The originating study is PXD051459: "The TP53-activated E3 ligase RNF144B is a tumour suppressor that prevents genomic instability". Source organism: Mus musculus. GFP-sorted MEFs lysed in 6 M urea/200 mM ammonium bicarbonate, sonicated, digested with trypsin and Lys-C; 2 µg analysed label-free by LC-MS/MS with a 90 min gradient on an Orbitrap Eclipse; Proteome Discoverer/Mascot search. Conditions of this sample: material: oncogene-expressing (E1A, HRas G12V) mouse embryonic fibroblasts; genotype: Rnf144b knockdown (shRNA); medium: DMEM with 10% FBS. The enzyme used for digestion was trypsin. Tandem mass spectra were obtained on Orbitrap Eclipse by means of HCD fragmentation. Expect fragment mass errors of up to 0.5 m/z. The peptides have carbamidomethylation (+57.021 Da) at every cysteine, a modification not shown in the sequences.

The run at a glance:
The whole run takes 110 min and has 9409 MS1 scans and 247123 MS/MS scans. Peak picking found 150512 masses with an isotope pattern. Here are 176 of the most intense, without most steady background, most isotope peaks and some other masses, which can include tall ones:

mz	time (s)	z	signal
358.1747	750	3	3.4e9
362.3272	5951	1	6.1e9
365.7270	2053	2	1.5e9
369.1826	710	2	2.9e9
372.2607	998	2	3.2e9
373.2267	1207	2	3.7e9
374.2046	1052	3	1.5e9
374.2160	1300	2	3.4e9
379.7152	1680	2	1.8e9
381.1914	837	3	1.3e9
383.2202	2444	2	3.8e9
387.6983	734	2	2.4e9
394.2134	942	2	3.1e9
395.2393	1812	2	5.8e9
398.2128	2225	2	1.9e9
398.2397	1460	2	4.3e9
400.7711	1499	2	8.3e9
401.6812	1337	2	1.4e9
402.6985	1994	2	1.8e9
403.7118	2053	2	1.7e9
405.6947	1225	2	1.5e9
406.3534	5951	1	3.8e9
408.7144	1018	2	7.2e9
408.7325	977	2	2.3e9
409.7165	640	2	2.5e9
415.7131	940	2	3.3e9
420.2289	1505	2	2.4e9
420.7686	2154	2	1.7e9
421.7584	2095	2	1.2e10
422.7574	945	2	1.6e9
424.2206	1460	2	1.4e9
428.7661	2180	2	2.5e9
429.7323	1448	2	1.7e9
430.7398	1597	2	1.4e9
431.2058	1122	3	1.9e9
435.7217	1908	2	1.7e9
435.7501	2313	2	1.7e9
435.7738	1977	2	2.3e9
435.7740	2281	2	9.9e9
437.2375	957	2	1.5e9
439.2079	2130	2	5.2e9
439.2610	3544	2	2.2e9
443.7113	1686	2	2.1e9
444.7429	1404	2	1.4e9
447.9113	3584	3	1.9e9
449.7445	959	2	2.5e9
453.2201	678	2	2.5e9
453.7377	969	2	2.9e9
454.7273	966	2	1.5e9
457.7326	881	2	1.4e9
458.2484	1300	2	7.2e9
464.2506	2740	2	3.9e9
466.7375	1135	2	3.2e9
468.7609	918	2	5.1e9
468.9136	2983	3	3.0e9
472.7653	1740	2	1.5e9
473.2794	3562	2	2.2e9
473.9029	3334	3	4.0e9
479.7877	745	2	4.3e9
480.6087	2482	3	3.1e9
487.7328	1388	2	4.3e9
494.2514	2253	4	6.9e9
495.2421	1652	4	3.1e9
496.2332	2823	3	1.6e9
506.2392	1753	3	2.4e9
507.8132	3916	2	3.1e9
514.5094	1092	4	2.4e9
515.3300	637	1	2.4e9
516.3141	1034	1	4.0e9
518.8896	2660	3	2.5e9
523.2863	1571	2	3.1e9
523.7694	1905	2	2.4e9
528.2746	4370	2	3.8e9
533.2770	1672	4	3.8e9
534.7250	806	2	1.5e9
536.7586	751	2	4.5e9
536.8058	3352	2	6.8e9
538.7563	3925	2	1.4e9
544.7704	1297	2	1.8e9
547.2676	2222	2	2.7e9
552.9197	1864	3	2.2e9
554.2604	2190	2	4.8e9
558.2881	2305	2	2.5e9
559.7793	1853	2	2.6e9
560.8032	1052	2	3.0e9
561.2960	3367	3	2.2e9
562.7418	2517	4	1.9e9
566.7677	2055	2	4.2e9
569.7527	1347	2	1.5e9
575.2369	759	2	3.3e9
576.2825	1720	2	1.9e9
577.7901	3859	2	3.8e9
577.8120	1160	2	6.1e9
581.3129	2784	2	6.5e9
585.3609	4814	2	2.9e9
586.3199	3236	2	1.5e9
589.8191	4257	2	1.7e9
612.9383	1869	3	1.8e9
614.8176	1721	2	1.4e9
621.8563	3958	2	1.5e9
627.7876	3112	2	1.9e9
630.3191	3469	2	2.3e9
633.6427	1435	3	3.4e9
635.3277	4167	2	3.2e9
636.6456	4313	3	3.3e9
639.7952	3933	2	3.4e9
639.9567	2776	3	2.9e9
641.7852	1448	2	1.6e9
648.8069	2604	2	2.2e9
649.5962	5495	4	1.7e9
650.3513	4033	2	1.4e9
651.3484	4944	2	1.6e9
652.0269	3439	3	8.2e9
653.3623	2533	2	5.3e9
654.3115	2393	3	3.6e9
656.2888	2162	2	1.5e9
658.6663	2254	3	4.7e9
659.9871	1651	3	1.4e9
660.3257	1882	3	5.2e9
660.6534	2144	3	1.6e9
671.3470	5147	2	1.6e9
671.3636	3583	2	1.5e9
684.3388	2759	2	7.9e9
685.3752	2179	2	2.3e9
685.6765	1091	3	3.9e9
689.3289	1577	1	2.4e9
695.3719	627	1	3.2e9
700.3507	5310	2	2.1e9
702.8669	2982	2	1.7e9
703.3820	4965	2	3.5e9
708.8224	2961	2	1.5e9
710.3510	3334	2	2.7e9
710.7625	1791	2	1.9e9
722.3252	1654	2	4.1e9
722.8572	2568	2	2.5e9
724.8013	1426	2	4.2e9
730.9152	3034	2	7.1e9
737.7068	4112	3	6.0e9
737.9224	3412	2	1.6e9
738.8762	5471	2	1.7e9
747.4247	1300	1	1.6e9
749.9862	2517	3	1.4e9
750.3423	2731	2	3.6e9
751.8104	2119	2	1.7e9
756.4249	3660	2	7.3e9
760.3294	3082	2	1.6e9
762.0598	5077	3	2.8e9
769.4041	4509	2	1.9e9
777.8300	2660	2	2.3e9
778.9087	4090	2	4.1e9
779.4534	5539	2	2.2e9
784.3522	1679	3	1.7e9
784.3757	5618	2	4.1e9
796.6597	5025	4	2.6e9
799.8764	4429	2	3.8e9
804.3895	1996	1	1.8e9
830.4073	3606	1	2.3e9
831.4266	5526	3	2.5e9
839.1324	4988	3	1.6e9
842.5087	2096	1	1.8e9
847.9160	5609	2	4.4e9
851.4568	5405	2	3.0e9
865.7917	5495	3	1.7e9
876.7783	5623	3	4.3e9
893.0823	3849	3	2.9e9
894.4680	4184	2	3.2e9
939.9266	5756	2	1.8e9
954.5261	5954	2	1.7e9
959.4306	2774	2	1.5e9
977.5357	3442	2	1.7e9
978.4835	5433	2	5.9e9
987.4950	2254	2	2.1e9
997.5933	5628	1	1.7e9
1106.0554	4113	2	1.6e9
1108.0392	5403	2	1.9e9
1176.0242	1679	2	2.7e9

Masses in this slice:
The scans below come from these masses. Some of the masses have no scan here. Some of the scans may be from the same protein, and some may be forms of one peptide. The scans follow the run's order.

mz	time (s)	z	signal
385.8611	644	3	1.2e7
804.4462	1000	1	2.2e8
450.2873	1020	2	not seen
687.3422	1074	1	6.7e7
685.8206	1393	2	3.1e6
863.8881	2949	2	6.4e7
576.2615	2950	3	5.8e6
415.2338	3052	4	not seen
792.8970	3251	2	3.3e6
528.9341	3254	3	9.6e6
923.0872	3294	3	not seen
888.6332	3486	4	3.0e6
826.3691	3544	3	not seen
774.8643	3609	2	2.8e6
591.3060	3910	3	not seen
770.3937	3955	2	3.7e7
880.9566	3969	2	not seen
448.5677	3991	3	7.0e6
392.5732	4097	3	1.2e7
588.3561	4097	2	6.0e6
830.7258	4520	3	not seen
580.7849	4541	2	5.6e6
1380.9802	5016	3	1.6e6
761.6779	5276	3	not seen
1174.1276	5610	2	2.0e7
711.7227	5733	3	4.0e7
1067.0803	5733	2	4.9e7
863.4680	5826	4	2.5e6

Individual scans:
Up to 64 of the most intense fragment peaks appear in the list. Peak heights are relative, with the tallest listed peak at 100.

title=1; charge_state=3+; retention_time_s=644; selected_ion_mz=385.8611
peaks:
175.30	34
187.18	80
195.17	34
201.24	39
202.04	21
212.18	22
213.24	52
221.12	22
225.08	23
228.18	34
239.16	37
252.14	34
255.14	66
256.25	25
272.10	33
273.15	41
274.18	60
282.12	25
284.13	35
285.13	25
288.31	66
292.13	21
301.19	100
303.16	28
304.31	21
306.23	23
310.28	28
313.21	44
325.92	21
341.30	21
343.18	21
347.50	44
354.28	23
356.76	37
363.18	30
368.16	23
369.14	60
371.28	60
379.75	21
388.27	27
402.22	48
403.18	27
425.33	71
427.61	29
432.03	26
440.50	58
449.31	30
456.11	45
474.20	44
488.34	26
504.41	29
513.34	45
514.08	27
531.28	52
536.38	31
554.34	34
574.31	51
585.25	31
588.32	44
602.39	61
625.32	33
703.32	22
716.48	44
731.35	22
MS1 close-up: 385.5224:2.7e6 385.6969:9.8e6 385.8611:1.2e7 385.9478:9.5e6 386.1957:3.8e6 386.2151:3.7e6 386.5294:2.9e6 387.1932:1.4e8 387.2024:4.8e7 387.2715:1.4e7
Candidates, best first:
#1 DRVCAEHLR, probability 99%
Ion assignments: y1 175.30 | b2 272.10 | y2 288.31 | y5++ 313.21 | a3 343.18 | b3-NH3 354.28 | b3 371.28 | y3 425.33 | b4 531.28 | y4 554.34 | b5 602.39 | y5 625.32 | b6 731.35

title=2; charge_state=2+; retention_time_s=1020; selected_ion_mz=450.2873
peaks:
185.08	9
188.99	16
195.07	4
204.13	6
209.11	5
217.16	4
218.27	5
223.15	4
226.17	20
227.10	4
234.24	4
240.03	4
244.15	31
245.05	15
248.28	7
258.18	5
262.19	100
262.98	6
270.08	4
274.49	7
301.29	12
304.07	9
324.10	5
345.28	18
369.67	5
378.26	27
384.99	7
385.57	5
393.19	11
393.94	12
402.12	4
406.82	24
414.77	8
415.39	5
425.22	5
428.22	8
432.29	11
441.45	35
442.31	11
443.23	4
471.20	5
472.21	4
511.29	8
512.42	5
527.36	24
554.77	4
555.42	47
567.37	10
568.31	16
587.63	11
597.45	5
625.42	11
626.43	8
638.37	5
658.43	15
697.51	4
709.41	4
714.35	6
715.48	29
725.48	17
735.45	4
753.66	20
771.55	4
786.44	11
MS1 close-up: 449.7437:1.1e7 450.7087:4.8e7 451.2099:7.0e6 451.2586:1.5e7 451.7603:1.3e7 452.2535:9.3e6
Candidates, best first:
#1 SPQKIAKK, probability 90%
Ion assignments: y5 587.63 | b6 625.42 | b7 753.66

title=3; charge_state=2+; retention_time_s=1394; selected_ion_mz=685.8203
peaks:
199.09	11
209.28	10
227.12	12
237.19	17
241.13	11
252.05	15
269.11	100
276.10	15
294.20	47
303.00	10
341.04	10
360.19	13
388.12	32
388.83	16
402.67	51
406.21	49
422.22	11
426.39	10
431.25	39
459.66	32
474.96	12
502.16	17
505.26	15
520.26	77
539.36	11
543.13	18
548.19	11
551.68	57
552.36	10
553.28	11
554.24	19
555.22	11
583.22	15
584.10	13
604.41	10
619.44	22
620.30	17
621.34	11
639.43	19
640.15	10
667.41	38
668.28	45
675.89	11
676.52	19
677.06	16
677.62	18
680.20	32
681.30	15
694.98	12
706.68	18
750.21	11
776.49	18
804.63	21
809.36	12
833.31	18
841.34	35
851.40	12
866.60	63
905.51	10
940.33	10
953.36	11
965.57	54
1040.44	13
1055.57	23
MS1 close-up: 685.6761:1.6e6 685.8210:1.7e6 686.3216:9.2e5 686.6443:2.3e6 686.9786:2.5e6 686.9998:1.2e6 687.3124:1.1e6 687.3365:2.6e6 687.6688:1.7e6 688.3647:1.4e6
Candidates, best first:
#1 MHHVNMTPEFK, probability 99%
Ion assignments: a2 241.13 | b2 269.11 | y2 294.20 | b3-H2O 388.12 | b3 406.21 | b4 505.26 | y4 520.26 | y9++ 551.68 | b5 619.44 | precursor-H2O++ 677.06 | b6 750.21 | b7-H2O 833.31 | b7 851.40 | y7 866.60 | y8 965.57

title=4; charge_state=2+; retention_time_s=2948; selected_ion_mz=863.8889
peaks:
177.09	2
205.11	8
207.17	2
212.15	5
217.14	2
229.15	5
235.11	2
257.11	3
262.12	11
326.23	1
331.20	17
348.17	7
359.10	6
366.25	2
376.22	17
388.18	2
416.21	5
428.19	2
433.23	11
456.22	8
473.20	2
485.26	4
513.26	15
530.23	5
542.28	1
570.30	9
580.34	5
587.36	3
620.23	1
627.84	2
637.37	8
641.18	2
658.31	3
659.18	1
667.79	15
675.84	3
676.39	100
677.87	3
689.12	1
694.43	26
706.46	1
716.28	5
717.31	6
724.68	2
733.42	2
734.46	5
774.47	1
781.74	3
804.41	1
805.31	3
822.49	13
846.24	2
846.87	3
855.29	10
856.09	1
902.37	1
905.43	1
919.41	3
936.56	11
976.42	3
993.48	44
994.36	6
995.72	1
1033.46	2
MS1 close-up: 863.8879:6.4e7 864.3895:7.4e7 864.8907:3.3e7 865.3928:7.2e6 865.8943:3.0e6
Candidates, best first:
#1 FGGNPGGFGNQGGFGNSR, probability 99%
Ion assignments: b2 205.11 | b3 or y2 262.12 | a4 348.17 | b4 or y3 376.22 | y4-NH3 416.21 | y4 433.23 | b5-NH3 456.22 | b5 473.20 | b6-NH3 513.26 | b6 530.23 | b7-NH3 570.30 | y5 580.34 | b7 587.36 | y6 637.37 | y14-H2O++ or y14-NH3++ 667.79 | y14++ or y7-H2O 676.39 | y7 694.43 | b8-H2O 716.28 | b8-NH3 717.31 | b8 734.46 | y8-NH3 805.31 | y8 822.49 | b10 905.43 | y9-NH3 919.41 | y9 936.56 | y10-NH3 976.42 | y10 993.48 | y10 M+1 994.36 | b11 1033.46

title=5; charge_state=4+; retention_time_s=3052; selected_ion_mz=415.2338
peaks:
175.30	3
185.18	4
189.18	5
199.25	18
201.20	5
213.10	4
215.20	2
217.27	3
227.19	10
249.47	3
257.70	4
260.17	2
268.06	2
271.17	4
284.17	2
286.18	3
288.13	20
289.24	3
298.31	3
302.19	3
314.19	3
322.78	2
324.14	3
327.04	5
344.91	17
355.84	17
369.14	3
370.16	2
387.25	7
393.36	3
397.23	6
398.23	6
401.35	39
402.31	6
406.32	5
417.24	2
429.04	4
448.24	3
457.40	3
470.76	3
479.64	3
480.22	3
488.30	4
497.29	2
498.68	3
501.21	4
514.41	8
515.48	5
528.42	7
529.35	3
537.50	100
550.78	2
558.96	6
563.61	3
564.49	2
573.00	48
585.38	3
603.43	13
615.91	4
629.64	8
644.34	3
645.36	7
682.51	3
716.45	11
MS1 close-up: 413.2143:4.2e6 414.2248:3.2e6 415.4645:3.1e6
Candidates, best first:
#1 RGQRPDFTDAIILR, probability 99%
Ion assignments: y1 175.30 | y2 288.13 | b6++ 355.84 | y3 401.35 | y3 M+1 402.31 | y4 514.41 | b9++ 537.50 | b10++ 573.00 | y5 585.38 | b11++ 629.64

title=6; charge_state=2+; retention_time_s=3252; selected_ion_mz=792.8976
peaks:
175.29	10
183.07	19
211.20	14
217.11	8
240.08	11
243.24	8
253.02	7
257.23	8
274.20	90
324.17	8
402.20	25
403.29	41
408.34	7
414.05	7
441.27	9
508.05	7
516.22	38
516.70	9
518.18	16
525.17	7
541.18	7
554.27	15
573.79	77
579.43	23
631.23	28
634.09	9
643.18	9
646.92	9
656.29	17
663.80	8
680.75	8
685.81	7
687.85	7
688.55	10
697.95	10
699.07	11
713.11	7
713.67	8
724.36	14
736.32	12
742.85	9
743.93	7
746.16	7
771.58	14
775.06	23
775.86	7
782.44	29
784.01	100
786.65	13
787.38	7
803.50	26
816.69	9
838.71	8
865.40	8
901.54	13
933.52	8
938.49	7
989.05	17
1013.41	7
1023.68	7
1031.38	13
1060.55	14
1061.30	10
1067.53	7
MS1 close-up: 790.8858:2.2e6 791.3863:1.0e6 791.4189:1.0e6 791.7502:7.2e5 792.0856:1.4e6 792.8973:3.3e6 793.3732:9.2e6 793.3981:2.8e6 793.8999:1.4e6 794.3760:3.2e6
Candidates, best first:
#1 LPLDDLDREDEVR, probability 99%
Ion assignments: y1 175.29 | b2 211.20 | y2-NH3 257.23 | y2 274.20 | b3 324.17 | y6++ 402.20 | y3 403.29 | y8++ 516.22 | y4 518.18 | b5 554.27 | y9++ 573.79 | y10++ 631.23 | b11++ 656.29 | y11++ 687.85 | y12++ 736.32 | b7 782.44 | precursor-H2O++ 784.01 | y6 803.50 | b8 938.49 | b9 1067.53

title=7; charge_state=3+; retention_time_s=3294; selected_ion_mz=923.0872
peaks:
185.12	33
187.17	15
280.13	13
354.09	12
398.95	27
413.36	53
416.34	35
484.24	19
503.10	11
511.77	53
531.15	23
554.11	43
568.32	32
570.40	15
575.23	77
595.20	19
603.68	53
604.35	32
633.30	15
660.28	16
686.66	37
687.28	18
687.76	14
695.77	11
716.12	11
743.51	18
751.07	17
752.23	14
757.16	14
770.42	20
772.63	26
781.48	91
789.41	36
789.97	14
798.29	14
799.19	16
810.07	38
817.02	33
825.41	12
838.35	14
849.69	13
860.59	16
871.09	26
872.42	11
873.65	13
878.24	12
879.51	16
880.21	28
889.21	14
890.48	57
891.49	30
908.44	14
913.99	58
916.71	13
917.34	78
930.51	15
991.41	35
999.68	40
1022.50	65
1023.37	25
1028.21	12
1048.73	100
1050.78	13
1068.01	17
Candidates, best first:
#1 DN(-nh3)GEFSHHDLAPSLDTGTTEEDRLK, probability 70%
#2 something unlisted, probability 30%
Ion assignments: a2 185.12 | b4 398.95 | y3 416.34 | b9++ 511.77 | y4 531.15 | b10++ 568.32 | b11++ 603.68 | b6 633.30 | y5 660.28 | b13++ 695.77 | b14-H2O++ 743.51 | b7 770.42 | y14++ 781.48 | y6 789.41 | b15++ 810.07 | y15++ 817.02 | b16++ 860.59 | y7-H2O 872.42 | y16++ 873.65 | b17++ or b8-H2O 889.21 | y7 890.48 | y7 M+1 891.49 | precursor-H2O+++ 917.34 | y8 991.41 | y18++ 999.68 | b9 1022.50 | b9 M+1 1023.37 | y9 1048.73 | y19++ 1068.01

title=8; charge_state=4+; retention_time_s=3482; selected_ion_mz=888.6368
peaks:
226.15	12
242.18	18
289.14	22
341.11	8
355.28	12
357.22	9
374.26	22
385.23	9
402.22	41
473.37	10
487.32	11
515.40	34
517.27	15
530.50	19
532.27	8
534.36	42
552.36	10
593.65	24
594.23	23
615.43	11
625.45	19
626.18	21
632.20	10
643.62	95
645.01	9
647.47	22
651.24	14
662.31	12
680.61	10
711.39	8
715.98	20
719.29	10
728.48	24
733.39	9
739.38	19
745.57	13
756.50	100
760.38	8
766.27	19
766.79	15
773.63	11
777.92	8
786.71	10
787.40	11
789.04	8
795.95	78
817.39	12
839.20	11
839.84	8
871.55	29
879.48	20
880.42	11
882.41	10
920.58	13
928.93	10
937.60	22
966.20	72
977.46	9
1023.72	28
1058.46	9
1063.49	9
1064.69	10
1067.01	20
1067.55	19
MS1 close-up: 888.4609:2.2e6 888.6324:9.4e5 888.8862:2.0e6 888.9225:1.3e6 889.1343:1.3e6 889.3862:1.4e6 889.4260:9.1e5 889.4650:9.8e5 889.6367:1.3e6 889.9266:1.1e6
Candidates, best first:
#1 TDEDRTVMDGGLESDGPNMTEN(deam)GLEDESRPQR, probability 70%
#2 something unlisted, probability 30%
Ion assignments: b9++ 532.27 | y5 643.62 | y12++ 715.98 | b7 817.39 | b16++ 839.84 | y16++ 937.60 | y17++ 966.20 | y18++ 1023.72 | b9 1063.49 | y19++ 1067.01

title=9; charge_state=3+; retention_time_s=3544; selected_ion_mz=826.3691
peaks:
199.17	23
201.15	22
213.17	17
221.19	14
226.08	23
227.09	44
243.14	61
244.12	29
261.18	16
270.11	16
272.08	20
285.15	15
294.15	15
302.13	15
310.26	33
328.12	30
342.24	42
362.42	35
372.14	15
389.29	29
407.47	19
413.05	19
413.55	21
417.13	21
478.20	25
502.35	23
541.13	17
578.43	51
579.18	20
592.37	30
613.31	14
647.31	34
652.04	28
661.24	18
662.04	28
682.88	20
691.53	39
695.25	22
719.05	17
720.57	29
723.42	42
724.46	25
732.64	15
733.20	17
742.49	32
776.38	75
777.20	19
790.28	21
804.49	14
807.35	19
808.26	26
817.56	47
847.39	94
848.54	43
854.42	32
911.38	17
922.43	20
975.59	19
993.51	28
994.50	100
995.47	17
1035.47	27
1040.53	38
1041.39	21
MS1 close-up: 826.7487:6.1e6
Candidates, best first:
#1 RHLANMMGEDPETFAEEDIDR with an M+1 precursor, probability 99%
Ion assignments: b2 294.15 | b6++ 362.42 | b3-H2O 389.29 | b10++ 578.43 | b5 592.37 | y5 647.31 | y11++ 661.24 | b12++ 691.53 | y12++ 719.05 | b6 723.42 | b6 M+1 724.46 | y6 776.38 | y6 M+1 777.20 | y7 847.39 | y7 M+1 848.54 | b7 854.42 | b8 911.38 | y8 994.50 | y8 M+1 995.47 | y18++ 1035.47 | b9 1040.53 | b9 M+1 1041.39

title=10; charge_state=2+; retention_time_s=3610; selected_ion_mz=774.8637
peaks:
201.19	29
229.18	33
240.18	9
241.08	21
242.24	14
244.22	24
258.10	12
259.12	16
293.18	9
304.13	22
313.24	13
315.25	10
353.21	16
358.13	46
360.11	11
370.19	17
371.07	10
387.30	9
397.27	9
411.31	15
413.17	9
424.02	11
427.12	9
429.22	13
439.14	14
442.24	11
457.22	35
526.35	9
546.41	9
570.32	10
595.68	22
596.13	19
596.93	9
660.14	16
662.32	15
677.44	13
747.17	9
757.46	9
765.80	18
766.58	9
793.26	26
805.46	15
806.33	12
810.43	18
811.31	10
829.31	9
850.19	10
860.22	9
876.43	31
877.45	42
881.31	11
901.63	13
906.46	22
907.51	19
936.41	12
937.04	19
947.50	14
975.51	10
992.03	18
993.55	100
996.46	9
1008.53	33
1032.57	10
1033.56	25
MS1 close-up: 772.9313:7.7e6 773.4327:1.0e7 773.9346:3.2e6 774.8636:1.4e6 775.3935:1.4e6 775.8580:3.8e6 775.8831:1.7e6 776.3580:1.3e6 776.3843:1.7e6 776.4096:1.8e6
Candidates, best first:
#1 VEEVVSLMNEDER, probability 99%
Ion assignments: a2 201.19 | b2 229.18 | y2 304.13 | b3 358.13 | y6++ 397.27 | a4 429.22 | b4-H2O 439.14 | b4 457.22 | y5 662.32 | precursor-H2O++ 765.80 | y6 793.26 | y7 906.46 | y8 993.55

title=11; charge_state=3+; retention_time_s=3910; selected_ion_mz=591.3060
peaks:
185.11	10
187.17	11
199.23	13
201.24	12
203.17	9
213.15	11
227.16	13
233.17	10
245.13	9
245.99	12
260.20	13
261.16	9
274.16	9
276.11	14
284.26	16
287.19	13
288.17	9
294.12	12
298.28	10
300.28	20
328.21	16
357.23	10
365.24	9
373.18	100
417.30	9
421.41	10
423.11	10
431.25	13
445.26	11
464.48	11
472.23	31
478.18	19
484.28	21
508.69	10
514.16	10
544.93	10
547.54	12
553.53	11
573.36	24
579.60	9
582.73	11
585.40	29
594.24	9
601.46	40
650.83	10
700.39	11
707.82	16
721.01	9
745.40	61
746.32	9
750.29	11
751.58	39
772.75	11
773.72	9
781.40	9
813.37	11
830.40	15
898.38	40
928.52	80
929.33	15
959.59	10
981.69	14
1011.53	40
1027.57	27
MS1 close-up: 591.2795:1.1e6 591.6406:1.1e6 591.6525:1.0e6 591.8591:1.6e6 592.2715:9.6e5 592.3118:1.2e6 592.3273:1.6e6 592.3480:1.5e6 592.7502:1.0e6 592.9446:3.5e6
Candidates, best first:
#1 SLRPFPDDVCIVPEK, probability 99%
Ion assignments: y3++ 187.17 | b2 201.24 | y2 276.11 | b3 357.23 | y3 373.18 | y4 472.23 | a5 573.36 | y5 585.40 | b10++ 594.24 | b5 601.46 | b11++ or y11-H2O++ 650.83 | b12++ 700.39 | y6 745.40 | y6 M+1 746.32 | b7 or b14++ 813.37 | b8 928.52 | b8 M+1 929.33 | y8 959.59 | b9 1027.57

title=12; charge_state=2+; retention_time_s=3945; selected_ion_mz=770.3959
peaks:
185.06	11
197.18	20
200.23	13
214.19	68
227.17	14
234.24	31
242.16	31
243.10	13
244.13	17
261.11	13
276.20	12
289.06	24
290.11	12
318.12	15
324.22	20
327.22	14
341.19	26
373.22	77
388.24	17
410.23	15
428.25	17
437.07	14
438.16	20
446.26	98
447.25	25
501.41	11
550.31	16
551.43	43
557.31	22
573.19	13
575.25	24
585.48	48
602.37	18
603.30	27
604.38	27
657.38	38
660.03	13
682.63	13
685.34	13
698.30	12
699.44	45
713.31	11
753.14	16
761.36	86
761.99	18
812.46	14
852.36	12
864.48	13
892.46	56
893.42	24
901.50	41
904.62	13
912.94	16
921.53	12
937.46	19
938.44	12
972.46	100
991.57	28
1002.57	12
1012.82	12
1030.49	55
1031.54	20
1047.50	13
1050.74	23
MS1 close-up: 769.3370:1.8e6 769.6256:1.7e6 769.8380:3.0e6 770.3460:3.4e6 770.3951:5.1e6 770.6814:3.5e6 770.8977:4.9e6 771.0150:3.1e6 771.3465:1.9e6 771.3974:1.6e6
Candidates, best first:
#1 QLVNICINPDPEK, probability 99%
Ion assignments: a2 214.19 | b2 242.16 | y2 276.20 | b3-NH3 324.22 | b3 341.19 | y3 373.22 | b4-NH3 438.16 | b5-H2O 550.31 | y5 585.48 | y6 699.44 | precursor-H2O++ 761.36 | y7 812.46 | b8-H2O 937.46 | y8 972.46

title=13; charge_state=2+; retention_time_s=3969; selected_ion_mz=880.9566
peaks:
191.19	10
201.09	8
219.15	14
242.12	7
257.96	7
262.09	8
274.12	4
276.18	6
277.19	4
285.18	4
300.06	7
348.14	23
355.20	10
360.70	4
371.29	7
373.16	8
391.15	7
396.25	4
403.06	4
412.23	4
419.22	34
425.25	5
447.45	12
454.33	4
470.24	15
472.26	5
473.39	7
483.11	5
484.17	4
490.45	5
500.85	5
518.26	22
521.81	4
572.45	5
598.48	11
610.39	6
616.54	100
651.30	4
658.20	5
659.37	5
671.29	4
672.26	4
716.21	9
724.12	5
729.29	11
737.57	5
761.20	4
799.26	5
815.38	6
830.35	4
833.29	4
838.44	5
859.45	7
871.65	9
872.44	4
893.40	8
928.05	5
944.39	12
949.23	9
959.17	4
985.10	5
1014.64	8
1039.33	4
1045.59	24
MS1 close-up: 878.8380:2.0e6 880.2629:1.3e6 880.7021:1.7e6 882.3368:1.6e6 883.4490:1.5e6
Candidates, best first:
#1 AFEAVVVTNTIPQEDK, probability 99%
Ion assignments: a2 191.19 | b2-H2O 201.09 | b2 219.15 | y2 262.09 | b3 348.14 | y3-H2O 373.16 | b4 419.22 | b5 518.26 | y5 616.54 | b7 716.21 | y6 729.29 | y7 830.35 | y8 944.39 | b10-H2O 1014.64 | y9 1045.59

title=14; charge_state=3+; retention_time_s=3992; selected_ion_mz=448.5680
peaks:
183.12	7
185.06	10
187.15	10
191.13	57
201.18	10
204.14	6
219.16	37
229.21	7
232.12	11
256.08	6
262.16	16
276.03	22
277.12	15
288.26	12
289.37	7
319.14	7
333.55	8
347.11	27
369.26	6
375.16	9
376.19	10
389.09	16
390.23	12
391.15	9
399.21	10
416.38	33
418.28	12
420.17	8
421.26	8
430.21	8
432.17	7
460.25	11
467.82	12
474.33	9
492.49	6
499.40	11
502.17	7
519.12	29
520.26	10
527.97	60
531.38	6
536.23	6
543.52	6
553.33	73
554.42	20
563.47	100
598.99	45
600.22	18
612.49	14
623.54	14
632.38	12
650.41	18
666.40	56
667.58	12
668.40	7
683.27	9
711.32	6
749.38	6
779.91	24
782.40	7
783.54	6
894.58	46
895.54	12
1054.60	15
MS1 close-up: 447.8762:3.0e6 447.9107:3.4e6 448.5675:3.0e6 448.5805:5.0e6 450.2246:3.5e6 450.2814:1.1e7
Candidates, best first:
#1 FAACDLLHQLR, probability 99%
Ion assignments: a2 191.13 | b2-H2O 201.18 | b2 219.16 | a3 262.16 | y2 288.26 | y9+++ 376.19 | y3 416.38 | b4-H2O 432.17 | y8++ 527.97 | y4 553.33 | y4 M+1 554.42 | y9++ 563.47 | y10++ 598.99 | y5 666.40 | y5 M+1 667.58 | y7 894.58 | y7 M+1 895.54 | y8 1054.60

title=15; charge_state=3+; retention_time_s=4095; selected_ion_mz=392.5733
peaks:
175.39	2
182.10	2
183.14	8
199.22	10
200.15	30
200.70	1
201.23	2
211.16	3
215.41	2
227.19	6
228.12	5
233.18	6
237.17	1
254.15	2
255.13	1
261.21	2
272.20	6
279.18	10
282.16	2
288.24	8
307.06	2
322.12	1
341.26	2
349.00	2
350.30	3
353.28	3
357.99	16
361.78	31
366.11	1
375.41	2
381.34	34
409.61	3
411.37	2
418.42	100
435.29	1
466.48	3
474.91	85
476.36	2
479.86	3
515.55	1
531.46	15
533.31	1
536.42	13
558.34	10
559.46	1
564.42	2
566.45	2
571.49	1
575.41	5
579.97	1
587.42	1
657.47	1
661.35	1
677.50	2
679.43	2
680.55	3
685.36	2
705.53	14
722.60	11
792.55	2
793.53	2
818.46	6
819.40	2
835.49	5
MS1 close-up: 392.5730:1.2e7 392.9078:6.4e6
Candidates, best first:
#1 NLILFFRPR, probability 99%
Ion assignments: a2 200.15 | b2-NH3 211.16 | y2 272.20 | y6+++ or y4-H2O++ 279.18 | y4++ 288.24 | y5++ 361.78 | y6++ 418.42 | y7++ 474.91 | y8++ 531.46 | y4-NH3 558.34 | y4-NH3 M+1 559.46 | y4 575.41 | y5 722.60 | y6-NH3 818.46 | y6-NH3 M+1 819.40 | y6 835.49

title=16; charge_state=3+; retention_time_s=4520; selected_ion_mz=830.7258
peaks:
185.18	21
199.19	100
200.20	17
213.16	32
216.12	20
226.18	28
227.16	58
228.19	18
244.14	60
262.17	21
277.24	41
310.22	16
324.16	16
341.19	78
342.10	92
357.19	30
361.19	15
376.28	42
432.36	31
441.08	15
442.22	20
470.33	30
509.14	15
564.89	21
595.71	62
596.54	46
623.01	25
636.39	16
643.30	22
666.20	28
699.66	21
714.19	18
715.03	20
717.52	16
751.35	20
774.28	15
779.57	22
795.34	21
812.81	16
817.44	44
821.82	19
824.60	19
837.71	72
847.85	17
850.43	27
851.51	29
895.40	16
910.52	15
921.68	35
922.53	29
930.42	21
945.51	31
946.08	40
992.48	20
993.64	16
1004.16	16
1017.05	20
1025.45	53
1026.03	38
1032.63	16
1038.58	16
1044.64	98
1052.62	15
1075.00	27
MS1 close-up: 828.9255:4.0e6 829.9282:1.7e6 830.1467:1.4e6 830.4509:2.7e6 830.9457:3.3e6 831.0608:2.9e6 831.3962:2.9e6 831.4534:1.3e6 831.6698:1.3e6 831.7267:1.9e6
Candidates, best first:
#1 DPEVCTDPTQLTTHAMGVNIYK, probability 90%
Ion assignments: a2 185.18 | b2 213.16 | y2 310.22 | b3-H2O 324.16 | b3 342.10 | b4 441.08 | y5 636.39 | b7 817.44 | y7 824.60 | y15++ 837.71 | y8 or y16++ 895.40 | y17++ 945.51 | y9 1032.63 | y19++ 1075.00

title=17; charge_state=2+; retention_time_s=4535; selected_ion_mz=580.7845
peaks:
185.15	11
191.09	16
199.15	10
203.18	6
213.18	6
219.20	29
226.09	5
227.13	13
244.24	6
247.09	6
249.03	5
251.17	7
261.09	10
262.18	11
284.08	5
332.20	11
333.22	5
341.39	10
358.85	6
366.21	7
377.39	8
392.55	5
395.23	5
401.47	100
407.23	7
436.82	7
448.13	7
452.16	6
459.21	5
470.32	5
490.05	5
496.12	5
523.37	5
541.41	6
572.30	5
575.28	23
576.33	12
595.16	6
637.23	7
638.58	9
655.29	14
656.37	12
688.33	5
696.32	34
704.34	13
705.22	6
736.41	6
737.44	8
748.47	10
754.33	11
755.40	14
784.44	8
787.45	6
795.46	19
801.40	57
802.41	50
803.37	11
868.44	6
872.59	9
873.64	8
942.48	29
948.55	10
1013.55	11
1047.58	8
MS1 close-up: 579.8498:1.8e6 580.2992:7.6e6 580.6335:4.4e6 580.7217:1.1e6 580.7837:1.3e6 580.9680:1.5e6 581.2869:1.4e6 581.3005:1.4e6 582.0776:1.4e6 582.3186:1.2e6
Candidates, best first:
#1 FAFVTFADDK, probability 99%
Ion assignments: a2 191.09 | b2 219.20 | y2-H2O 244.24 | y2 262.18 | b3 366.21 | y3 377.39 | y6 696.32 | b7 784.44 | y7 795.46 | y8 942.48 | y9 1013.55

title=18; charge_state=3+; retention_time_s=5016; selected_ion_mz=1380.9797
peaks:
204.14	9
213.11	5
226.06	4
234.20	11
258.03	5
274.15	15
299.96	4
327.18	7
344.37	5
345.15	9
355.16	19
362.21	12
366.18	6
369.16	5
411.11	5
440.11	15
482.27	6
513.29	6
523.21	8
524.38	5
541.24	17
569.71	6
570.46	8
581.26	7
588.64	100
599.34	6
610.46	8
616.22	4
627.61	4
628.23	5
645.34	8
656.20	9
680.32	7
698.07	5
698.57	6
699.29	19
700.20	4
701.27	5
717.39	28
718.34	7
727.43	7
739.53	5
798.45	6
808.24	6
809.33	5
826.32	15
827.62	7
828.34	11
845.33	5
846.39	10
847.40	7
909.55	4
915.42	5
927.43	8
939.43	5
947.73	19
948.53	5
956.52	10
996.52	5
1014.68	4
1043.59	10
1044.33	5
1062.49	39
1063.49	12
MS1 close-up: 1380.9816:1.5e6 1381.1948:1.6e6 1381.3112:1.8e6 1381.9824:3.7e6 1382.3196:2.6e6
Candidates, best first:
#1 VVTSPDVQTSEAQPQEGEDGLGSANLVEQLDTEEPEQSK, probability 90%
Ion assignments: y2 234.20 | y3-NH3 345.15 | y3 362.21 | y10++ 588.64 | b6 599.34 | y6-H2O 699.29 | y6-H2O M+1 700.20 | y6 717.39 | y6 M+1 718.34 | b8 826.32 | y7-H2O 828.34 | y7 846.39 | y7 M+1 847.40 | b9-H2O 909.55 | y16++ 915.42 | b9 927.43 | b10-H2O 996.52 | b10 1014.68 | y9 1062.49 | y9 M+1 1063.49

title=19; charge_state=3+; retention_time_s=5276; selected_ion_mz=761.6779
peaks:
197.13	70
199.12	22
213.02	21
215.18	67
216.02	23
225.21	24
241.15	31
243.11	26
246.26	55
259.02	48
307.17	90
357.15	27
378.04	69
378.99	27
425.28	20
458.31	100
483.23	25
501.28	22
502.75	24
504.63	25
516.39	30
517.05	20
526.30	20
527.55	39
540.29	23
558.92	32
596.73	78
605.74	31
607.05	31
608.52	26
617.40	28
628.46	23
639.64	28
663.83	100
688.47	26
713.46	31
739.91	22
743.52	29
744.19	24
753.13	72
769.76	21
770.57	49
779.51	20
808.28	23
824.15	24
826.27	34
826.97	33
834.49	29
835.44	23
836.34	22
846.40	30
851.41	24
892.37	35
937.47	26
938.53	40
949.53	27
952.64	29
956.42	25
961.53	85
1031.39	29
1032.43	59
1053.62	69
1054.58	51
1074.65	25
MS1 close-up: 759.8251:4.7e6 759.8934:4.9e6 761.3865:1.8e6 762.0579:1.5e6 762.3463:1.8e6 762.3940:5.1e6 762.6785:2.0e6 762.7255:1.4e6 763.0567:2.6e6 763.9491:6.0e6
Candidates, best first:
#1 ELEEMIENLEPHMDDPDVK, probability 99%
Ion assignments: a2 215.18 | b2-H2O 225.21 | b2 243.11 | y2 246.26 | y4 458.31 | b4-H2O 483.23 | b4 501.28 | y9++ 527.55 | b10-H2O++ 607.05 | y6 688.47 | y13++ 769.76 | y14++ 826.27 | y15++ 892.37 | y8 956.42 | y9 1053.62 | y9 M+1 1054.58

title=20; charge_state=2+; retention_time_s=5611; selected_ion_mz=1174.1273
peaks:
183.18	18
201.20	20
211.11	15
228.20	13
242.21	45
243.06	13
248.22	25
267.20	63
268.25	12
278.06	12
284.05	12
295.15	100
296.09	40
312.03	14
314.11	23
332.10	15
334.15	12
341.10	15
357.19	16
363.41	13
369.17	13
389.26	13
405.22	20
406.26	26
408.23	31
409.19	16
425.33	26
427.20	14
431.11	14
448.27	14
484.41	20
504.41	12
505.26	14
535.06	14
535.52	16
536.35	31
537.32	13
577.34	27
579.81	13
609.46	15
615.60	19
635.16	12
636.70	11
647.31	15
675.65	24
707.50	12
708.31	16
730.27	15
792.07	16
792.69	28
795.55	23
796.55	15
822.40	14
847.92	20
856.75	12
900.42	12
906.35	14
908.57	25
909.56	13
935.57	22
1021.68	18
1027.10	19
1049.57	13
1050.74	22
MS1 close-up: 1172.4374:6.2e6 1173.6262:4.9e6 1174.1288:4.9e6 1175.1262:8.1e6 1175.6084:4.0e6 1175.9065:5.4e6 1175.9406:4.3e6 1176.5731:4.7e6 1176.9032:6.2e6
Candidates, best first:
#1 MYIQVEPVLDHLIFLSAETK with an M+1 precursor, probability 99%
Ion assignments: y2 248.22 | a2 267.20 | b2 295.15 | b3 408.23 | y4 448.27 | b4 536.35 | b4 M+1 537.32 | y14++ 792.07 | y7 795.55 | y7 M+1 796.55 | y15++ 856.75 | y8 908.57 | y8 M+1 909.56 | y9 1021.68

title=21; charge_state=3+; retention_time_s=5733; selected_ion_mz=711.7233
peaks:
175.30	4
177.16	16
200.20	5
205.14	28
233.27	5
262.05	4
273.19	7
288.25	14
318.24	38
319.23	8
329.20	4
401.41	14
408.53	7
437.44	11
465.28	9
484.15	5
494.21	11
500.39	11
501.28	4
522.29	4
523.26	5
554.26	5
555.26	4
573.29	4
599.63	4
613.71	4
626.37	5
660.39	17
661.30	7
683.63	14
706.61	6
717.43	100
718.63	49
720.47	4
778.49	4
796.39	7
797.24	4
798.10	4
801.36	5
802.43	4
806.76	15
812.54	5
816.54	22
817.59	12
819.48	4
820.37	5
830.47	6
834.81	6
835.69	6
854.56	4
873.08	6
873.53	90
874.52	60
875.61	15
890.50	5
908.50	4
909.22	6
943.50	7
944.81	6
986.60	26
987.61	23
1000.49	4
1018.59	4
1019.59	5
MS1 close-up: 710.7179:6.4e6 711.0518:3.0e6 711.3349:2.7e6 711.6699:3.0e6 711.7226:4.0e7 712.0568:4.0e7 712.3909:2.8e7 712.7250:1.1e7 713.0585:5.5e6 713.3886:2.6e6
Candidates, best first:
#1 GFLFGPSLAQELGVGCVLIR, probability 99%
Ion assignments: y1 175.30 | a2 177.16 | b2 205.14 | y2 288.25 | b3 318.24 | y3 401.41 | y8++ 437.44 | b4 465.28 | y4 500.39 | y4 M+1 501.28 | b5 522.29 | y5 660.39 | y5 M+1 661.30 | y6 717.43 | y15++ 806.76 | y7 816.54 | b8 819.48 | y8 873.53 | y8 M+1 874.52 | b9 890.50 | y17++ 908.50 | y9 986.60 | b10 1018.59

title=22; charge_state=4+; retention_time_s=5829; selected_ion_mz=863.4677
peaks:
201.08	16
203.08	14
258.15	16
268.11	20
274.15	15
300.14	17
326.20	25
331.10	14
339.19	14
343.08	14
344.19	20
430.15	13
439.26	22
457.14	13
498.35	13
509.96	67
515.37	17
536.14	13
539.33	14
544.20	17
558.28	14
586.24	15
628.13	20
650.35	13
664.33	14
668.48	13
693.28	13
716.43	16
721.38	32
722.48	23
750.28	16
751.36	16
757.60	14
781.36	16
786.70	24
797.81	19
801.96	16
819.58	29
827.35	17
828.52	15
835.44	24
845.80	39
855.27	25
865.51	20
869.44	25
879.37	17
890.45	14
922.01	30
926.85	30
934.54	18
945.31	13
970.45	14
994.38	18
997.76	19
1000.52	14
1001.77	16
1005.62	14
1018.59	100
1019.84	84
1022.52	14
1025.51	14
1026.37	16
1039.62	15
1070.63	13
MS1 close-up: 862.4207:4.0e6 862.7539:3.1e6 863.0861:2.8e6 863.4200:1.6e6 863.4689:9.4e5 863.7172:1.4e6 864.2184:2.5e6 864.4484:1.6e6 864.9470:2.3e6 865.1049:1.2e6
Candidates, best first:
#1 AMQALLQIQQGLQTLQTEAPGLVPSLGSFGTPR, probability 90%
Ion assignments: b2 203.08 | b3 331.10 | y4 430.15 | y10++ 509.96 | b5 515.37 | y6 664.33 | y7 721.38 | b8 869.44 | y10-H2O 1000.52 | y10 1018.59

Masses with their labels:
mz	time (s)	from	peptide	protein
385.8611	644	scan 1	DRVCAEHLR	Ifih1
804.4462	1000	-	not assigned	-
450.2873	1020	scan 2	SPQKIAKK	-
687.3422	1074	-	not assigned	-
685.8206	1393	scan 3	MHHVNMTPEFK	Ifih1
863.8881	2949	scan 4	FGGNPGGFGNQGGFGNSR	Tardbp
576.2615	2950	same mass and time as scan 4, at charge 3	FGGNPGGFGNQGGFGNSR	Tardbp
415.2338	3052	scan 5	RGQRPDFTDAIILR	Drg2
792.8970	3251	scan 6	LPLDDLDREDEVR	Nup107
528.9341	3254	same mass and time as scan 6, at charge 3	LPLDDLDREDEVR	Nup107
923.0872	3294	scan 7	DN(-nh3)GEFSHHDLAPSLDTGTTEEDRLK (uncertain)	Nup107, if the peptide is right
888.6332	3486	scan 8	TDEDRTVMDGGLESDGPNMTEN(deam)GLEDESRPQR (uncertain)	Fxr2, if the peptide is right
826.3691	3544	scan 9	RHLANMMGEDPETFAEEDIDR with an M+1 precursor	Mrps9
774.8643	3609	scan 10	VEEVVSLMNEDER	Ikbkb
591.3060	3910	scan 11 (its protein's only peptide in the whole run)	SLRPFPDDVCIVPEK	Etv4 (rests on one peptide)
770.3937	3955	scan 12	QLVNICINPDPEK	Nek7
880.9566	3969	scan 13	AFEAVVVTNTIPQEDK	Prps2
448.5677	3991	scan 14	FAACDLLHQLR	Aprt
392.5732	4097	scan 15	NLILFFRPR	Ifih1
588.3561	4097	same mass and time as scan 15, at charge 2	NLILFFRPR	Ifih1
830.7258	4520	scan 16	DPEVCTDPTQLTTHAMGVNIYK	Mrpl54
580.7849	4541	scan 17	FAFVTFADDK	Tardbp
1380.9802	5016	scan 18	VVTSPDVQTSEAQPQEGEDGLGSANLVEQLDTEEPEQSK	Mrps27
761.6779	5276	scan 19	ELEEMIENLEPHMDDPDVK	Ppp4r1
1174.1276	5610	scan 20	MYIQVEPVLDHLIFLSAETK with an M+1 precursor	Ifih1
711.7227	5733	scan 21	GFLFGPSLAQELGVGCVLIR	Aprt
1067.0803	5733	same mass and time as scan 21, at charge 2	GFLFGPSLAQELGVGCVLIR	Aprt
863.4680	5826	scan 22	AMQALLQIQQGLQTLQTEAPGLVPSLGSFGTPR	Ubqln4

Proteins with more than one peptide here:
- Scans 1, 3, 15 and 20: 4 peptides of Interferon-induced helicase C domain-containing protein 1 (Ifih1, Q8R5F7). These scans cover residues 13-21, 24-43, 598-606 and 926-936 of its 1025 residues.
- Scans 4 and 17: 2 peptides of TAR DNA-binding protein 43 (Tardbp, Q921F2). These scans cover residues 229-238 and 276-293 of its 414 residues.
- Scans 14 and 21: 2 peptides of Adenine phosphoribosyltransferase (Aprt, P08030). These scans cover residues 68-87 and 137-147 of its 180 residues.